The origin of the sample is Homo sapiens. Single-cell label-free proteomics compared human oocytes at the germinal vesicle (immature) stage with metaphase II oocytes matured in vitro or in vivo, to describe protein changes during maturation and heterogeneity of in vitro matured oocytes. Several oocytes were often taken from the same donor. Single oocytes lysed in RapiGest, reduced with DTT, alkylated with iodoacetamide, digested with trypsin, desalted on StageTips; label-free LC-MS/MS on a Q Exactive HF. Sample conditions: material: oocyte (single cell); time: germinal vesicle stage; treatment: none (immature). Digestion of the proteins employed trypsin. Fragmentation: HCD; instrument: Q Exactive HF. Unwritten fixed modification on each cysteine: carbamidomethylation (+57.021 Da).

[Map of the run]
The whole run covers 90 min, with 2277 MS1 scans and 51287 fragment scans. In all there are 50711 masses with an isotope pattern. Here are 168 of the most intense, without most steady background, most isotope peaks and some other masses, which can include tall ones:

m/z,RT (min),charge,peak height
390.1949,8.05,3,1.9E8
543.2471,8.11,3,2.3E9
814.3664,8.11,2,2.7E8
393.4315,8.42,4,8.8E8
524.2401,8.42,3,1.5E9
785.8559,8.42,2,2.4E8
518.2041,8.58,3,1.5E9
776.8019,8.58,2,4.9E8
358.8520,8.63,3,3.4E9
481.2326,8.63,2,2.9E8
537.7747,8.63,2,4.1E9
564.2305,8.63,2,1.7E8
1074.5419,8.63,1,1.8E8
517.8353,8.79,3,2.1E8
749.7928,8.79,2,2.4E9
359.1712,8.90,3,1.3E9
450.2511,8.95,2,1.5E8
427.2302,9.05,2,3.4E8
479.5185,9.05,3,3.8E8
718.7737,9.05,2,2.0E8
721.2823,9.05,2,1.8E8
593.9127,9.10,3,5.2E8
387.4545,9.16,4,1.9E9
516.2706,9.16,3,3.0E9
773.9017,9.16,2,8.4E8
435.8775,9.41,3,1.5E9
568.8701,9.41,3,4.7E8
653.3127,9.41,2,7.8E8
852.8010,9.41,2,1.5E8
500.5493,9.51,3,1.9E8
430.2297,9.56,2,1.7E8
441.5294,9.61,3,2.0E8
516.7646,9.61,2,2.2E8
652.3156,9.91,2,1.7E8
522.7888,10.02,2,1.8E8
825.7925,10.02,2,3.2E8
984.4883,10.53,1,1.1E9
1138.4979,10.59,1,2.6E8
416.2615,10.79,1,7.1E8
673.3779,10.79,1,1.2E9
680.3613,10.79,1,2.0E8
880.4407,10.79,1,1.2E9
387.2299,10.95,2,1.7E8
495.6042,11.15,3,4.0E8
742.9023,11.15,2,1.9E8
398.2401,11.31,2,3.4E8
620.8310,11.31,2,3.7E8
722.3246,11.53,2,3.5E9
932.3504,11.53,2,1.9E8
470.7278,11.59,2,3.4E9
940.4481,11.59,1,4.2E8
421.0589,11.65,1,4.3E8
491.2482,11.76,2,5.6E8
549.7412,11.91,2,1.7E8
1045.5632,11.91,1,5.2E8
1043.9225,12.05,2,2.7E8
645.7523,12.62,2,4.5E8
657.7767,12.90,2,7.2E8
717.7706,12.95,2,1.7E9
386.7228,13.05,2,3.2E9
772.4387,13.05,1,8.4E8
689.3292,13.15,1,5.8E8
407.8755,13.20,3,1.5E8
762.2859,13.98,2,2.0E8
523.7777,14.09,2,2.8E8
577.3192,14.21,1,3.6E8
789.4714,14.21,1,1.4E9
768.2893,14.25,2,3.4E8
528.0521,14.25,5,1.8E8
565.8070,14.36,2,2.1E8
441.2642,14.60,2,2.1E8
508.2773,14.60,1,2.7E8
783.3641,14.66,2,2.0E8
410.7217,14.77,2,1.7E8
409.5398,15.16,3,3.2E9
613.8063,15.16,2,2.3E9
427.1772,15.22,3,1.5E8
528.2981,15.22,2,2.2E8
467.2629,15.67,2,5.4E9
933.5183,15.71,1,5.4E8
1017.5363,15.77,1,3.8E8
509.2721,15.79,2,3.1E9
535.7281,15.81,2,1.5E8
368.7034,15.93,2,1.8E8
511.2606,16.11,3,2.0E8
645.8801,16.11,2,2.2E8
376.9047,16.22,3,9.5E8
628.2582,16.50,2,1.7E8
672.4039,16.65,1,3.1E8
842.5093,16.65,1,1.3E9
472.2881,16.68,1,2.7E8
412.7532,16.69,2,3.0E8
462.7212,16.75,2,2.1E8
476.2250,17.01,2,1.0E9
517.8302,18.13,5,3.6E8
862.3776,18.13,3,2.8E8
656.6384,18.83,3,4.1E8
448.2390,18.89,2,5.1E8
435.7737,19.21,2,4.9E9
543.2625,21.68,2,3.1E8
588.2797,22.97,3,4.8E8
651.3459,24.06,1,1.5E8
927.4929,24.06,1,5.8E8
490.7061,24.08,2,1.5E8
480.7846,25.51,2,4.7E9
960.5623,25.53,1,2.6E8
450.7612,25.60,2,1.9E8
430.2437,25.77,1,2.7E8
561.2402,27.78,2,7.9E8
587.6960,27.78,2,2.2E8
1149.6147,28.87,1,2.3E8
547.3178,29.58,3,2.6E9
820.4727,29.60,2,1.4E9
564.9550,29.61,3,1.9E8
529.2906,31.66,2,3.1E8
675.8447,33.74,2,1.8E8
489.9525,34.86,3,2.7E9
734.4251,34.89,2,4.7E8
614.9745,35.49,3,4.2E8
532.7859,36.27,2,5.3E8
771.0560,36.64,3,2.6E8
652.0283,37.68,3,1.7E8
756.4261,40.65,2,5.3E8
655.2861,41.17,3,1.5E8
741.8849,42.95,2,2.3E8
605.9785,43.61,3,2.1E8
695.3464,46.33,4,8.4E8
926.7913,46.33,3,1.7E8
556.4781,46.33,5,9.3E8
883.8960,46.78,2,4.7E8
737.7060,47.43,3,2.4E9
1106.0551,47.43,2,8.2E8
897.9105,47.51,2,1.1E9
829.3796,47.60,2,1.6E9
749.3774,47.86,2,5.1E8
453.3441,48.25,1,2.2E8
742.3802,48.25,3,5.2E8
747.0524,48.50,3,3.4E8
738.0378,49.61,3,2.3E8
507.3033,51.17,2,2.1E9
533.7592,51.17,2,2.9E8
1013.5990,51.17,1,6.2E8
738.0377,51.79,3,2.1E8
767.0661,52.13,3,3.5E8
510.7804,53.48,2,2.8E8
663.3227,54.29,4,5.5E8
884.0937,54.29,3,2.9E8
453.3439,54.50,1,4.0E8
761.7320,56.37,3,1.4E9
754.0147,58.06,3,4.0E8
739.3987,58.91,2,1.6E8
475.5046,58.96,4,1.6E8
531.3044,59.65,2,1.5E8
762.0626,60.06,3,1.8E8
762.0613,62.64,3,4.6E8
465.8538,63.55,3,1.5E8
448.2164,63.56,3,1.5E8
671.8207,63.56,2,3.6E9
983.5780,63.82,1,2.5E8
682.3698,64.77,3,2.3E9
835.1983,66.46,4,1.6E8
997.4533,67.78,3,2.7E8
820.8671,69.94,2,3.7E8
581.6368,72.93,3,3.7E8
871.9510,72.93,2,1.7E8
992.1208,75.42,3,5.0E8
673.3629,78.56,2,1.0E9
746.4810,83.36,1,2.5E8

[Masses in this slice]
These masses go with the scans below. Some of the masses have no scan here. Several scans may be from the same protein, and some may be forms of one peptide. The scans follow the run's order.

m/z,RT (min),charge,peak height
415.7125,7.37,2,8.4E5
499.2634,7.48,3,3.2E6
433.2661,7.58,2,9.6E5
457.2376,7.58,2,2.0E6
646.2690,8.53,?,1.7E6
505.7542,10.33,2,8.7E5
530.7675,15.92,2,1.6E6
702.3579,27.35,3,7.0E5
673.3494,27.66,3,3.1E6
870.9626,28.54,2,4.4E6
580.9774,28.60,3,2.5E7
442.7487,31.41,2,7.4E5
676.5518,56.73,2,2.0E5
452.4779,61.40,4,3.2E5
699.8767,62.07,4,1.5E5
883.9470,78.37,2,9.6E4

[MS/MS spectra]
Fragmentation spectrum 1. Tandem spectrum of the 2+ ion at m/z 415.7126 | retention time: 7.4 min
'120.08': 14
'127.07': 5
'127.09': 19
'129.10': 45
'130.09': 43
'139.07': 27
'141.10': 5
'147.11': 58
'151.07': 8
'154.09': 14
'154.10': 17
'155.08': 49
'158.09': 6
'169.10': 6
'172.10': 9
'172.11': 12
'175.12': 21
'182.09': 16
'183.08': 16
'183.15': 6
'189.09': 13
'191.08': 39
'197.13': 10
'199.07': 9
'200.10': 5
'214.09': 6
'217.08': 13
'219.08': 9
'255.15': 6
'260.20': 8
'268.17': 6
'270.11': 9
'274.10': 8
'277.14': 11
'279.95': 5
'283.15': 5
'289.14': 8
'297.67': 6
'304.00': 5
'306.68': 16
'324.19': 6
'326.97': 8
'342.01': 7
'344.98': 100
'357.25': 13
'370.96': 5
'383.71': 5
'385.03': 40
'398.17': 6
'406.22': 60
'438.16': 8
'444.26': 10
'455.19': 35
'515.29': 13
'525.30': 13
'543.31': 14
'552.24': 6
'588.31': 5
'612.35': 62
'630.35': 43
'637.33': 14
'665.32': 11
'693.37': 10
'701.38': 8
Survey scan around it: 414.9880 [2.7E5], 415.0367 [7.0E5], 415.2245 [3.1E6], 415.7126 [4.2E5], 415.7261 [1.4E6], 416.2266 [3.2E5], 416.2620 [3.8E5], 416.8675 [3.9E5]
Best candidate: M(+15.99)APATAPR
Match confidence: 99%
Protein: Histone H1.8 (H1-8, Q8IZA3)
Fragment assignments: b2-CH4SO 155.08, y1-NH3 158.09, y1 175.12, a2 191.08, b2 219.08, y2-NH3 255.15, y6-H2O^2 297.67, y6^2 306.68, parent-CH4SO^2 383.71, y4 444.26, y5 515.29, y6 612.35

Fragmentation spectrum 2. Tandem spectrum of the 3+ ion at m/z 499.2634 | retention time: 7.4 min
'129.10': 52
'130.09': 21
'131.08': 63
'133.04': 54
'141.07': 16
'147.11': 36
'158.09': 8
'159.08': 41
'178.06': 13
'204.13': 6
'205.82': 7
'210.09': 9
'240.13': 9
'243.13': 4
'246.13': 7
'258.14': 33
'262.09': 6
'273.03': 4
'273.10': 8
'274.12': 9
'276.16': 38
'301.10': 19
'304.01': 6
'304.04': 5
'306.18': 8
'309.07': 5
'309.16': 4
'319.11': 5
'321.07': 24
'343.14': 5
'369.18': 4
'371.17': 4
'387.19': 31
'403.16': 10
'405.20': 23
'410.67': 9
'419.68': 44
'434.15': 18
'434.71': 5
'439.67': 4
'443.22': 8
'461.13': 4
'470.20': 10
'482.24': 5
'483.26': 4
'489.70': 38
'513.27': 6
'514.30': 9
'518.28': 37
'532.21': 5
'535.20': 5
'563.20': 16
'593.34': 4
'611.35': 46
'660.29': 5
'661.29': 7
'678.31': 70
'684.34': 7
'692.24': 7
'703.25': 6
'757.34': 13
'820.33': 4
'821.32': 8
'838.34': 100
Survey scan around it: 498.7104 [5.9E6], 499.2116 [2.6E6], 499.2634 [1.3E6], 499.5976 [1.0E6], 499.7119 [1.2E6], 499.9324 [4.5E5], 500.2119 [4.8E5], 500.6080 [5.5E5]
Best candidate: KPSEAKEDPPNVGK
Match confidence: 90%
Protein: Histone H1.8 (H1-8, Q8IZA3)
Fragment assignments: y1-H2O 129.10, y1-NH3 130.09, y1 147.11, y2 204.13, y6^2 306.18, b8-NH3^2 434.71, b8^2 443.22, y9-H2O^2 483.26, b5 513.27, y5 514.30, y6 611.35, y13^2 684.34
Probably co-isolated: GTCCLEEK [z=2] - b2 159.08, y2 276.16, b3 319.11, y3 405.20, y4 518.28, y5 678.31, y6 838.34

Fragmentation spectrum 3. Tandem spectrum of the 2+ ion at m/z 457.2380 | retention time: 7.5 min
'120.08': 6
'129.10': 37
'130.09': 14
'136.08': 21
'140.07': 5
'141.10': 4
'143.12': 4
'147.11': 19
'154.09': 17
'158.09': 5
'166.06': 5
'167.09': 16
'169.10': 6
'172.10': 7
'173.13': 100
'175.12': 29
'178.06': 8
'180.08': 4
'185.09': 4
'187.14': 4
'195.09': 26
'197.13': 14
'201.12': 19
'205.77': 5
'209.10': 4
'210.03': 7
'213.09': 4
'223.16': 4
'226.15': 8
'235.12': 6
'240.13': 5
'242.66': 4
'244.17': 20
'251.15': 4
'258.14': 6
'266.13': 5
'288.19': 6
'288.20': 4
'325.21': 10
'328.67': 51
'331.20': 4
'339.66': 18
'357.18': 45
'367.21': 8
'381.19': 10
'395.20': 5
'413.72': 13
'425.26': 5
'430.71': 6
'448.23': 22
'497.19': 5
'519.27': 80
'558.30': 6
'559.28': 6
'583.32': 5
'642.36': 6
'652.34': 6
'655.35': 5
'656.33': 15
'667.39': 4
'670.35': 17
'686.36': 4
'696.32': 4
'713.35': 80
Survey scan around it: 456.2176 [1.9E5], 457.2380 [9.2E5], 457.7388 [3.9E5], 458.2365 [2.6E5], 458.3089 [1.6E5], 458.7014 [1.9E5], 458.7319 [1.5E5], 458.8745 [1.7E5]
Best candidate: SLGHACIR
Match confidence: 99%
Protein: Palmitoyl-protein thioesterase ABHD10, mitochondrial (ABHD10, Q9NUJ1)
Fragment assignments: y1-NH3 158.09, GH-CO internal 167.09, a2 173.13, y1 175.12, GH internal 195.09, b2 201.12, HA internal 209.10, b3-H2O 240.13, b3 258.14, GHA internal 266.13, y2 288.20, y5^2 328.67, y6^2 357.18, a4 367.21, b4 395.20, y7^2 413.72, y3 448.23, y4 519.27, y5 656.33, y6-NH3 696.32, y6 713.35

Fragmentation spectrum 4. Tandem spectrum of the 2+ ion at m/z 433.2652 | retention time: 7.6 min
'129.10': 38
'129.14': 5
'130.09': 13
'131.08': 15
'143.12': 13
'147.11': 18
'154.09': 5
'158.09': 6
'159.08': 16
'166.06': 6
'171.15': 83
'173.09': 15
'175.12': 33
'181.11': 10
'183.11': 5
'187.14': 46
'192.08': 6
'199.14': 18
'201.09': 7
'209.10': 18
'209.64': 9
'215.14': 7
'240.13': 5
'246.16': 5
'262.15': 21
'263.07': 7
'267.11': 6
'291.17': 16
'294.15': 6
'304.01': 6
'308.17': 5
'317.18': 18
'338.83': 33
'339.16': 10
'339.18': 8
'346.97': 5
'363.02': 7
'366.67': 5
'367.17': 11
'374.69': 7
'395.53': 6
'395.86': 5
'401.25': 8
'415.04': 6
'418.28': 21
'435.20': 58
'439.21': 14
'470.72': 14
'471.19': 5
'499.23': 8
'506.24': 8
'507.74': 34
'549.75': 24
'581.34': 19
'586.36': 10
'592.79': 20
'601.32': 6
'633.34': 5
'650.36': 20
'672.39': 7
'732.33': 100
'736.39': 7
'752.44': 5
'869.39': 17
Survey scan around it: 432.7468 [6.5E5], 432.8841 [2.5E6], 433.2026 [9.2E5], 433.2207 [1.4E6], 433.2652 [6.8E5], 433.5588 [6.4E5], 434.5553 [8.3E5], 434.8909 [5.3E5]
Best candidate: no confident match

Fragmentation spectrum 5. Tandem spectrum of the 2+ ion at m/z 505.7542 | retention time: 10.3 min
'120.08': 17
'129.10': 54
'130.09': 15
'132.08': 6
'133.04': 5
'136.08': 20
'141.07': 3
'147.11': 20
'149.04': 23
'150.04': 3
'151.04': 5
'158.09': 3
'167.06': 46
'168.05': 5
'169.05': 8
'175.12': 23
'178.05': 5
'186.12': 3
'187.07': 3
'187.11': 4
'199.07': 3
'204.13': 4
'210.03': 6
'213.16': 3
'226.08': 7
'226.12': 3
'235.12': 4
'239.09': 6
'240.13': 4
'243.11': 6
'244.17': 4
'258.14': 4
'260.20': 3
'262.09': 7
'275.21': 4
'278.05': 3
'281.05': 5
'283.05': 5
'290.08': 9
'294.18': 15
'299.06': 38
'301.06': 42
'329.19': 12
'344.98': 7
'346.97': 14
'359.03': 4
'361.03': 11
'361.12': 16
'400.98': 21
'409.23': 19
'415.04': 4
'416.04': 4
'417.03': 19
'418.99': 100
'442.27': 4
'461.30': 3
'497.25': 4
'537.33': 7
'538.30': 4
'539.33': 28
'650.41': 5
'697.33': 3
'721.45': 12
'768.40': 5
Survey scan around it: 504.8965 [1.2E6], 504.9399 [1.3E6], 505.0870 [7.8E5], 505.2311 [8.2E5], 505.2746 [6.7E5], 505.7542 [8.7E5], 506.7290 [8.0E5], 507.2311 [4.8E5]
Best candidate: NQNDPLPGR
Match confidence: 80%
Protein: Cold shock domain-containing protein E1 (CSDE1, O75534), if the peptide is right
Fragment assignments: y1-NH3 158.09, y1 175.12, b2-NH3 226.08, b2 243.11, y3 329.19, y4 442.27, y5 539.33, y7 768.40

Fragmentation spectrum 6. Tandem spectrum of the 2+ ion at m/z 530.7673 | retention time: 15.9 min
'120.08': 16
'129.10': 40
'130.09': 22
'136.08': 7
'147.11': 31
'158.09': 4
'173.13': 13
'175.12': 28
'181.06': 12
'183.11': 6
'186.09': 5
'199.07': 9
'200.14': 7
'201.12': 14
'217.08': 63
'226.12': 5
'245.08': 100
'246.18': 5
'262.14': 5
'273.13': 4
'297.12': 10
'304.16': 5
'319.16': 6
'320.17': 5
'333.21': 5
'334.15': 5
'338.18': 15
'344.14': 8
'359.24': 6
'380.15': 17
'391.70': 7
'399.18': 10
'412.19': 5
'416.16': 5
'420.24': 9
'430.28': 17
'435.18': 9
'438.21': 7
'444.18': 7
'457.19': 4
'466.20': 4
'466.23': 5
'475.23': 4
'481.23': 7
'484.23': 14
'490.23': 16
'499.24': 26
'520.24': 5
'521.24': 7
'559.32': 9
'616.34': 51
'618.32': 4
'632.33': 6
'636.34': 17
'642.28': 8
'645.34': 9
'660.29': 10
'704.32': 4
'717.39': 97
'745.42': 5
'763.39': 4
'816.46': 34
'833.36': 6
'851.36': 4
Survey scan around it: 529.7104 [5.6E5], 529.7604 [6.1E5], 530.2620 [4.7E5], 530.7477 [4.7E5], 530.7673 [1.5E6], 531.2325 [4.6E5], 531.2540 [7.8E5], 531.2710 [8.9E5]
Best candidate: DEVTGEAALR
Match confidence: 99%
Protein: Tether containing UBX domain for GLUT4 (ASPSCR1, Q9BZE9)
Fragment assignments: y1-NH3 158.09, VT-CO internal 173.13, y1 175.12, VT-H2O internal 183.11, VT internal 201.12, a2 217.08, b2 245.08, b3 344.14, y3 359.24, y4 430.28, y5 559.32, y6 616.34, y7 717.39, y8 816.46

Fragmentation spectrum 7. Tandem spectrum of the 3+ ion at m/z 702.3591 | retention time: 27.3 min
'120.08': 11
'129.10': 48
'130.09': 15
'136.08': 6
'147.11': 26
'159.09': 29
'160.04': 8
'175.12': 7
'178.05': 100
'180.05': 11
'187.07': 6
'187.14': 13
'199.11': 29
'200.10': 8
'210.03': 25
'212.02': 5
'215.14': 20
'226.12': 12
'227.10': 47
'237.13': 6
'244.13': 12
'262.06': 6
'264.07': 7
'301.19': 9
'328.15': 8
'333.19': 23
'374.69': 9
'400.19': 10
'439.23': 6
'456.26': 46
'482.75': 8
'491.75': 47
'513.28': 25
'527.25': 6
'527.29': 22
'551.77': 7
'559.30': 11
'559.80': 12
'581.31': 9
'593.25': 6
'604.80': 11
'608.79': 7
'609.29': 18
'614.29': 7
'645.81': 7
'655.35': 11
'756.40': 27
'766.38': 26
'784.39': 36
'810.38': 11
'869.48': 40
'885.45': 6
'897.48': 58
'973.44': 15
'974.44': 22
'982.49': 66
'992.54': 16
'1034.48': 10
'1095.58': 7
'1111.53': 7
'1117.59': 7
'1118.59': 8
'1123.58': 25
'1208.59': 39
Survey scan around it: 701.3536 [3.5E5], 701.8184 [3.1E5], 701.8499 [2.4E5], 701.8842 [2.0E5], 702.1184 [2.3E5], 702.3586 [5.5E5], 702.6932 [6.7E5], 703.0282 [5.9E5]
Best candidate: RQDLPSSLPEPETQAPPRS
Match confidence: 99%
Protein: Protein phosphatase 1F (PPM1F, P49593)
Fragment assignments: PET internal 328.15, b3 400.19, y4-NH3 439.23, y4 456.26, y9-H2O^2 482.75, y9^2 491.75, b4 513.28, PETQA internal 527.25, y5 527.29, y11^2 604.80, y6 655.35, y7 756.40, b7-H2O 766.38, b7 784.39, a8 869.48, y8 885.45, b8 897.48, y9 982.49, a10 1095.58, y10 1111.53, b10 1123.58, y11 1208.59

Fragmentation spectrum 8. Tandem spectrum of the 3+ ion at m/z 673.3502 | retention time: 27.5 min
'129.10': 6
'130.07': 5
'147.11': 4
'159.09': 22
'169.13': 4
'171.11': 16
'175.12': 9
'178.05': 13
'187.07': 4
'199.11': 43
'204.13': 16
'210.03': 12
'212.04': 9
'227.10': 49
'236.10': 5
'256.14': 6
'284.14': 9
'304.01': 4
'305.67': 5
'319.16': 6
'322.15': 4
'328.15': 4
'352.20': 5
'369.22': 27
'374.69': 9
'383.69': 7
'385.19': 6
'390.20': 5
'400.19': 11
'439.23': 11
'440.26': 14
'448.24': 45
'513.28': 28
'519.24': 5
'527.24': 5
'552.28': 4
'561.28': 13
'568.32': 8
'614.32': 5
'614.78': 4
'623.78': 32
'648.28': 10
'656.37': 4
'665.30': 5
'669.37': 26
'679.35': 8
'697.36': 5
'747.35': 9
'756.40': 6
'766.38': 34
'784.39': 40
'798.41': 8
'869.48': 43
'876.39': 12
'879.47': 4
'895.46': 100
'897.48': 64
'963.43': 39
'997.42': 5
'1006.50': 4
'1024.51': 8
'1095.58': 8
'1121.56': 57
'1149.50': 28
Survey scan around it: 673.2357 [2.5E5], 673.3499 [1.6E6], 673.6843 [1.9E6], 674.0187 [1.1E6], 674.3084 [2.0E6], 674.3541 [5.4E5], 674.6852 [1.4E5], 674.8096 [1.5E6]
Against scan 7, this peptide measures about 87.03 Da lighter. Shared peaks include that scan's b3, b4, b7 and b8. Shifted by that mass: scan 7's y4 to 369.22 (y3 here), y5 to 440.26 (y4 here), y6 to 568.32 (y5 here), y7 to 669.37 (y6 here), y8 to 798.41 (y7 here).
Best candidate: RQDLPSSLPEPETQAPPR
Match confidence: 99%
Protein: Protein phosphatase 1F (PPM1F, P49593)
Fragment assignments: y1 175.12, PE internal 227.10, b5^2 305.67, PET internal 328.15, y3-NH3 352.20, y3 369.22, b7-H2O^2 383.69, b3 400.19, y8-H2O^2 439.23, y4 440.26, y8^2 448.24, b4 513.28, PETQA internal 527.24, y10-H2O^2 552.28, y10^2 561.28, y5 568.32, y6 669.37, b6-H2O 679.35, b6 697.36, a7 756.40, b7-H2O 766.38, b7 784.39, y7 798.41, a8 869.48, b8-H2O 879.47, y8 895.46, b8 897.48, y9-H2O 1006.50, y9 1024.51, y10 1121.56
Probably co-isolated: TPWSEVEEADGK [z=2] - y1 147.11, b2 199.11, y2 204.13, y3 319.16, b3 385.19, y4 390.20, y5 519.24, y6 648.28, y7 747.35, y8 876.39, y9 963.43, y10 1149.50

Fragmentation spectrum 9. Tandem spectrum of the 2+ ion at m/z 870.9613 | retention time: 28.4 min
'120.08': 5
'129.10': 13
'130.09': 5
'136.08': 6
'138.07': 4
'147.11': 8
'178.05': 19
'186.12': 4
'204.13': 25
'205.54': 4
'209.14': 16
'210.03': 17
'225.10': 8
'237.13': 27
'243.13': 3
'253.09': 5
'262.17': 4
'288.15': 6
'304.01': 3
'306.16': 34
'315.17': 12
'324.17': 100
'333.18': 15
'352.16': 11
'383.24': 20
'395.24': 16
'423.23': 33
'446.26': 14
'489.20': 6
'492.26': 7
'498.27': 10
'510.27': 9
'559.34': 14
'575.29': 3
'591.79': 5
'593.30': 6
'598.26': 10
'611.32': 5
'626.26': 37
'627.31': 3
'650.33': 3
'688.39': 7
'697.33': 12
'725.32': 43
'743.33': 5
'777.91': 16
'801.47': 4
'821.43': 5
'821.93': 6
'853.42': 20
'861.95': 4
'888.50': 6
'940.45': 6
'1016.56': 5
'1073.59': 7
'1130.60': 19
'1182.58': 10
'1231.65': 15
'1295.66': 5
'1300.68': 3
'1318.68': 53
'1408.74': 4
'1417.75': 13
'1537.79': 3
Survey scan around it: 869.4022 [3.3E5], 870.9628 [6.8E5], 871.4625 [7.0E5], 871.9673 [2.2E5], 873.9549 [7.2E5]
Best candidate: VSHVSTGGGASLELLEGK
Match confidence: 99%
Protein: Phosphoglycerate kinase 1 (PGK1, P00558) (or a close relative)
Fragment assignments: y1-H2O 129.10, y1-NH3 130.09, y1 147.11, y2-H2O 186.12, y2 204.13, HV-CO internal 209.14, SH internal 225.10, HV internal 237.13, LE internal 243.13, b3-H2O 306.16, y3-H2O 315.17, b3 324.17, y3 333.18, a4 395.24, b4 423.23, y4 446.26, b5-H2O 492.26, b5 510.27, y5 559.34, b13^2 591.79, b6-H2O 593.30, b6 611.32, b7-H2O 650.33, y6 688.39, y16^2 777.91, y7 801.47, y17^2 821.43, y17^2+i 821.93, b10 853.42, parent-H2O^2 861.95, y8 888.50, b11 940.45, y10 1016.56, y11 1073.59, y12 1130.60, b13 1182.58, y13 1231.65, b14 1295.66, y14-H2O 1300.68, y14 1318.68, b15 1408.74, y15 1417.75, b16 1537.79

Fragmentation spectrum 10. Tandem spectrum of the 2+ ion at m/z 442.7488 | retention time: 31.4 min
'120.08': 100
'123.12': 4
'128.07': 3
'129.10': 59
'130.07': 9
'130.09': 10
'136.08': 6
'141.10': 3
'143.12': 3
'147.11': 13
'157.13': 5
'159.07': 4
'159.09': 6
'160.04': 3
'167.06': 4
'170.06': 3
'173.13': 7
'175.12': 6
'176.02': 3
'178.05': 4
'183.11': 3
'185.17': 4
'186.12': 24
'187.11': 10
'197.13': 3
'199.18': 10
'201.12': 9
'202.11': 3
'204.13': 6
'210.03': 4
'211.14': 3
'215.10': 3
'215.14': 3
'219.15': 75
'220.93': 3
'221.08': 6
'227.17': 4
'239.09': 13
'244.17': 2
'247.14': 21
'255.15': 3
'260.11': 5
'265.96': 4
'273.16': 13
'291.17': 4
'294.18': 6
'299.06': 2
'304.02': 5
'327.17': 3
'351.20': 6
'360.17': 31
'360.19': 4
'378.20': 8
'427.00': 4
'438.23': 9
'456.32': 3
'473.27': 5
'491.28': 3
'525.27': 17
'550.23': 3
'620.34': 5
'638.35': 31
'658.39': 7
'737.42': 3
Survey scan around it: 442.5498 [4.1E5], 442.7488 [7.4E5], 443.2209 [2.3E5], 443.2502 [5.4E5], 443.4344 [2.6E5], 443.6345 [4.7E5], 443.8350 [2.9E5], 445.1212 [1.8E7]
Best candidate: FVLSSGKF
Match confidence: 99%
Protein: Calreticulin (CALR, P27797)
Fragment assignments: immonium F 120.08, LS-CO internal 173.13, LS-H2O internal 183.11, GK internal 186.12, LS internal 201.12, a2 219.15, b2 247.14, SGK-H2O internal 255.15, SGK internal 273.16, y2 294.18, y3 351.20, SSGK internal 360.19, y4 438.23, y5 525.27, y6-H2O 620.34, y6 638.35, y7 737.42

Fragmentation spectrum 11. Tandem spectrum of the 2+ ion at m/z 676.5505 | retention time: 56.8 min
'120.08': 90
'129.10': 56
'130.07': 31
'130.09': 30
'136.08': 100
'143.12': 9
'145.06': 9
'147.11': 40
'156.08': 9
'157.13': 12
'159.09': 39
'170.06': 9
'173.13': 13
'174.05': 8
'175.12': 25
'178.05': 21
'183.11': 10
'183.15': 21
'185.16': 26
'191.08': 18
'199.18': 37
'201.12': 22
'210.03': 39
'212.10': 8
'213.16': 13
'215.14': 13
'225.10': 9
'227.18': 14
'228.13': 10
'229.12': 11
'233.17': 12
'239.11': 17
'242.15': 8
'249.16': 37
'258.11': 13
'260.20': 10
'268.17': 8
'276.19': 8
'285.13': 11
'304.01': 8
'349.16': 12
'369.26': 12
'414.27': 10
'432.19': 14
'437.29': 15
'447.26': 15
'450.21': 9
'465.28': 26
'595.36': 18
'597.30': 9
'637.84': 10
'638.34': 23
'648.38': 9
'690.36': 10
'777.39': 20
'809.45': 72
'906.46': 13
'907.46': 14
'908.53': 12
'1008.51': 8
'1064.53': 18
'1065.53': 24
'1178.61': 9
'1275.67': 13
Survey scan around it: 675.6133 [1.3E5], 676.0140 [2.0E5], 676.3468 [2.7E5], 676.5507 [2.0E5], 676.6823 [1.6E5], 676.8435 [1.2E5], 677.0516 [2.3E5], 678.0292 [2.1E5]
Best candidate: not identified

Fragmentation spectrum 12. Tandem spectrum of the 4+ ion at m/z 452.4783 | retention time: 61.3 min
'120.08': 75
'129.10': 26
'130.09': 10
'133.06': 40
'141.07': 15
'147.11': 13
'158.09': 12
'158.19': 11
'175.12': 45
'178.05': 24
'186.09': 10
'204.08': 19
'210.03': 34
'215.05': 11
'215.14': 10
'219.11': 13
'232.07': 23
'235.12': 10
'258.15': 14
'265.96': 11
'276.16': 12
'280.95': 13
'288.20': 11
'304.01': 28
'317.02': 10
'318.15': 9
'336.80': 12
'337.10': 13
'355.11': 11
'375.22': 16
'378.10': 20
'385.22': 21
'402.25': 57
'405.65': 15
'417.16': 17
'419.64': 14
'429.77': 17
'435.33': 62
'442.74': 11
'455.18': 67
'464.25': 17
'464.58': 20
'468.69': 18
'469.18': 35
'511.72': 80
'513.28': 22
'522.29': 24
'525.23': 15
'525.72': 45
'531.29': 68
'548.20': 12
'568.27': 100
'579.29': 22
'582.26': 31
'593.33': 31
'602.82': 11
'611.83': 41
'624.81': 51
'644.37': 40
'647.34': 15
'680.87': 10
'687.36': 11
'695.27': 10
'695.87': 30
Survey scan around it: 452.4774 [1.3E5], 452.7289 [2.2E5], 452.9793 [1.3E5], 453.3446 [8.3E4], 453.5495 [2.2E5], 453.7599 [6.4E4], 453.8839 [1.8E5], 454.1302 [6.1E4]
Best candidate: unassigned

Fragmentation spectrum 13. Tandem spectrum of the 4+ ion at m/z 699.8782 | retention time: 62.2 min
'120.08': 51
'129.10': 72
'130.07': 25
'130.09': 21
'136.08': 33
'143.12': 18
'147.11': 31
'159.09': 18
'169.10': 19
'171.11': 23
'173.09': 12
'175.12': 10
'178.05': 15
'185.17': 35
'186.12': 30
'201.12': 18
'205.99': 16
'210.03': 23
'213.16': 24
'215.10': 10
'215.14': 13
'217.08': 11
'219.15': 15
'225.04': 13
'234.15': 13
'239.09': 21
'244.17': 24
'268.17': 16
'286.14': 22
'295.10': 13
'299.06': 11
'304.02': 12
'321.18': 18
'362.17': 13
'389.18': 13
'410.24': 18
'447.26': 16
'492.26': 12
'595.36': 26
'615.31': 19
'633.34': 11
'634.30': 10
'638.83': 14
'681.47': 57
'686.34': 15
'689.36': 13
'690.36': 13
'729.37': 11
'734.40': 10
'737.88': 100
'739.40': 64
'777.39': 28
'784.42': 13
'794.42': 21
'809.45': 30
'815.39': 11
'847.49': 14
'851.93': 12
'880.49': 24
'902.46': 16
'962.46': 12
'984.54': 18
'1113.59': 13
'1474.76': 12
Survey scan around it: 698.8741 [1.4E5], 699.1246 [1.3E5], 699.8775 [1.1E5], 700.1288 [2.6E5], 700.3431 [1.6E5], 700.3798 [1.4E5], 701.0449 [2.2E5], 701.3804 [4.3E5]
Best candidate: GKPAVAALGDLTDLPTYEHIQTALSSK
Match confidence: 99%
Protein: Mitochondrial-processing peptidase subunit alpha (PMPCA, Q10713)
Fragment assignments: y1-H2O 129.10, y1-NH3 130.09, immonium Y 136.08, y1 147.11, b2-NH3 169.10, b2 186.12, y2 234.15, PAV internal 268.17, LGD internal 286.14, y3 321.18, PTY internal 362.17, PAVAA internal 410.24, y13^3 492.26, b7 595.36, y11^2 638.83, y12^2 689.36, y7 734.40, y13^2 737.88, y14^2 794.42, y8 847.49, y15^2 851.93, b10 880.49, y16^2 902.46, y9 984.54, y10 1113.59, y13 1474.76

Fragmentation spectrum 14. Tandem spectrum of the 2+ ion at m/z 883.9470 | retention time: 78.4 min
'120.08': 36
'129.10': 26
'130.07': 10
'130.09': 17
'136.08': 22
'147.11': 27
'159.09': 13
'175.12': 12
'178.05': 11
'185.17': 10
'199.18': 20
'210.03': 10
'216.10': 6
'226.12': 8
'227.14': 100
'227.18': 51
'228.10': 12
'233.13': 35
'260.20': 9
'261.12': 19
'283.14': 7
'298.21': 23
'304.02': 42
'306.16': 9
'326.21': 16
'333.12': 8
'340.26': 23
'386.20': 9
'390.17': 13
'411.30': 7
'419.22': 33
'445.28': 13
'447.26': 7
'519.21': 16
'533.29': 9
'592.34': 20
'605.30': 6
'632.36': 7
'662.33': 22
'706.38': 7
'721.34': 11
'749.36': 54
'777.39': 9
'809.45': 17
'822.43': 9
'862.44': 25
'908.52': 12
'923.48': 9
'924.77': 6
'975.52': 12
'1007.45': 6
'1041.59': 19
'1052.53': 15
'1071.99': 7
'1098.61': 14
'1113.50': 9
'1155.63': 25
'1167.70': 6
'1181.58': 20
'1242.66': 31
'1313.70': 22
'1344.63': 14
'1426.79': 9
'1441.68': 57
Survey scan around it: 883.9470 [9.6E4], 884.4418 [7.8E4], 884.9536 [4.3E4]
Best candidate: (+42.01)-ALVPYEETTEFGLQK
Match confidence: 95%
Protein: Protein N-lysine methyltransferase METTL21A (METTL21A, Q8WXB1)
Fragment assignments: immonium F 120.08, y1-H2O 129.10, y1-NH3 130.09, immonium Y 136.08, y1 147.11, b2 227.14, a3 298.21, b3 326.21, PYE internal 390.17, y4 445.28, PYEE internal 519.21, y5 592.34, y12^2 721.34, y7 822.43, y8 923.48, y9 1052.53, y10 1181.58, y11 1344.63, y12 1441.68

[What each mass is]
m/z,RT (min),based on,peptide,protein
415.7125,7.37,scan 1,M(+15.99)APATAPR,H1-8
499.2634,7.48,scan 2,KPSEAKEDPPNVGK,H1-8
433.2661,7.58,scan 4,unassigned,-
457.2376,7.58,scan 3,SLGHACIR,ABHD10
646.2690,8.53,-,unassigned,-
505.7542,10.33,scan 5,NQNDPLPGR (uncertain),"CSDE1, if the peptide is right"
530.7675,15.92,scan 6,DEVTGEAALR,ASPSCR1
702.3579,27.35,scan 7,RQDLPSSLPEPETQAPPRS,PPM1F
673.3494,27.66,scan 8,RQDLPSSLPEPETQAPPR,PPM1F
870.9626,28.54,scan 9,VSHVSTGGGASLELLEGK,PGK1 (or a close relative)
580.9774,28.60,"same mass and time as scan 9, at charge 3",VSHVSTGGGASLELLEGK,PGK1 (or a close relative)
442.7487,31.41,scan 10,FVLSSGKF,CALR
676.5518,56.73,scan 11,unassigned,-
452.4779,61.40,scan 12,unassigned,-
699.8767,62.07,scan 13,GKPAVAALGDLTDLPTYEHIQTALSSK,PMPCA
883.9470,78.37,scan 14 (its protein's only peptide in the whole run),(+42.01)-ALVPYEETTEFGLQK,METTL21A (rests on one peptide)

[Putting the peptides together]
- Scans 1 and 2: 2 peptides of Histone H1.8 (H1-8, Q8IZA3). These scans cover residues 140-147 and 159-172 of its 346 residues.
- Scans 7 and 8: 2 peptides of Protein phosphatase 1F (PPM1F, P49593). These scans cover residues 436-454 of its 454 residues.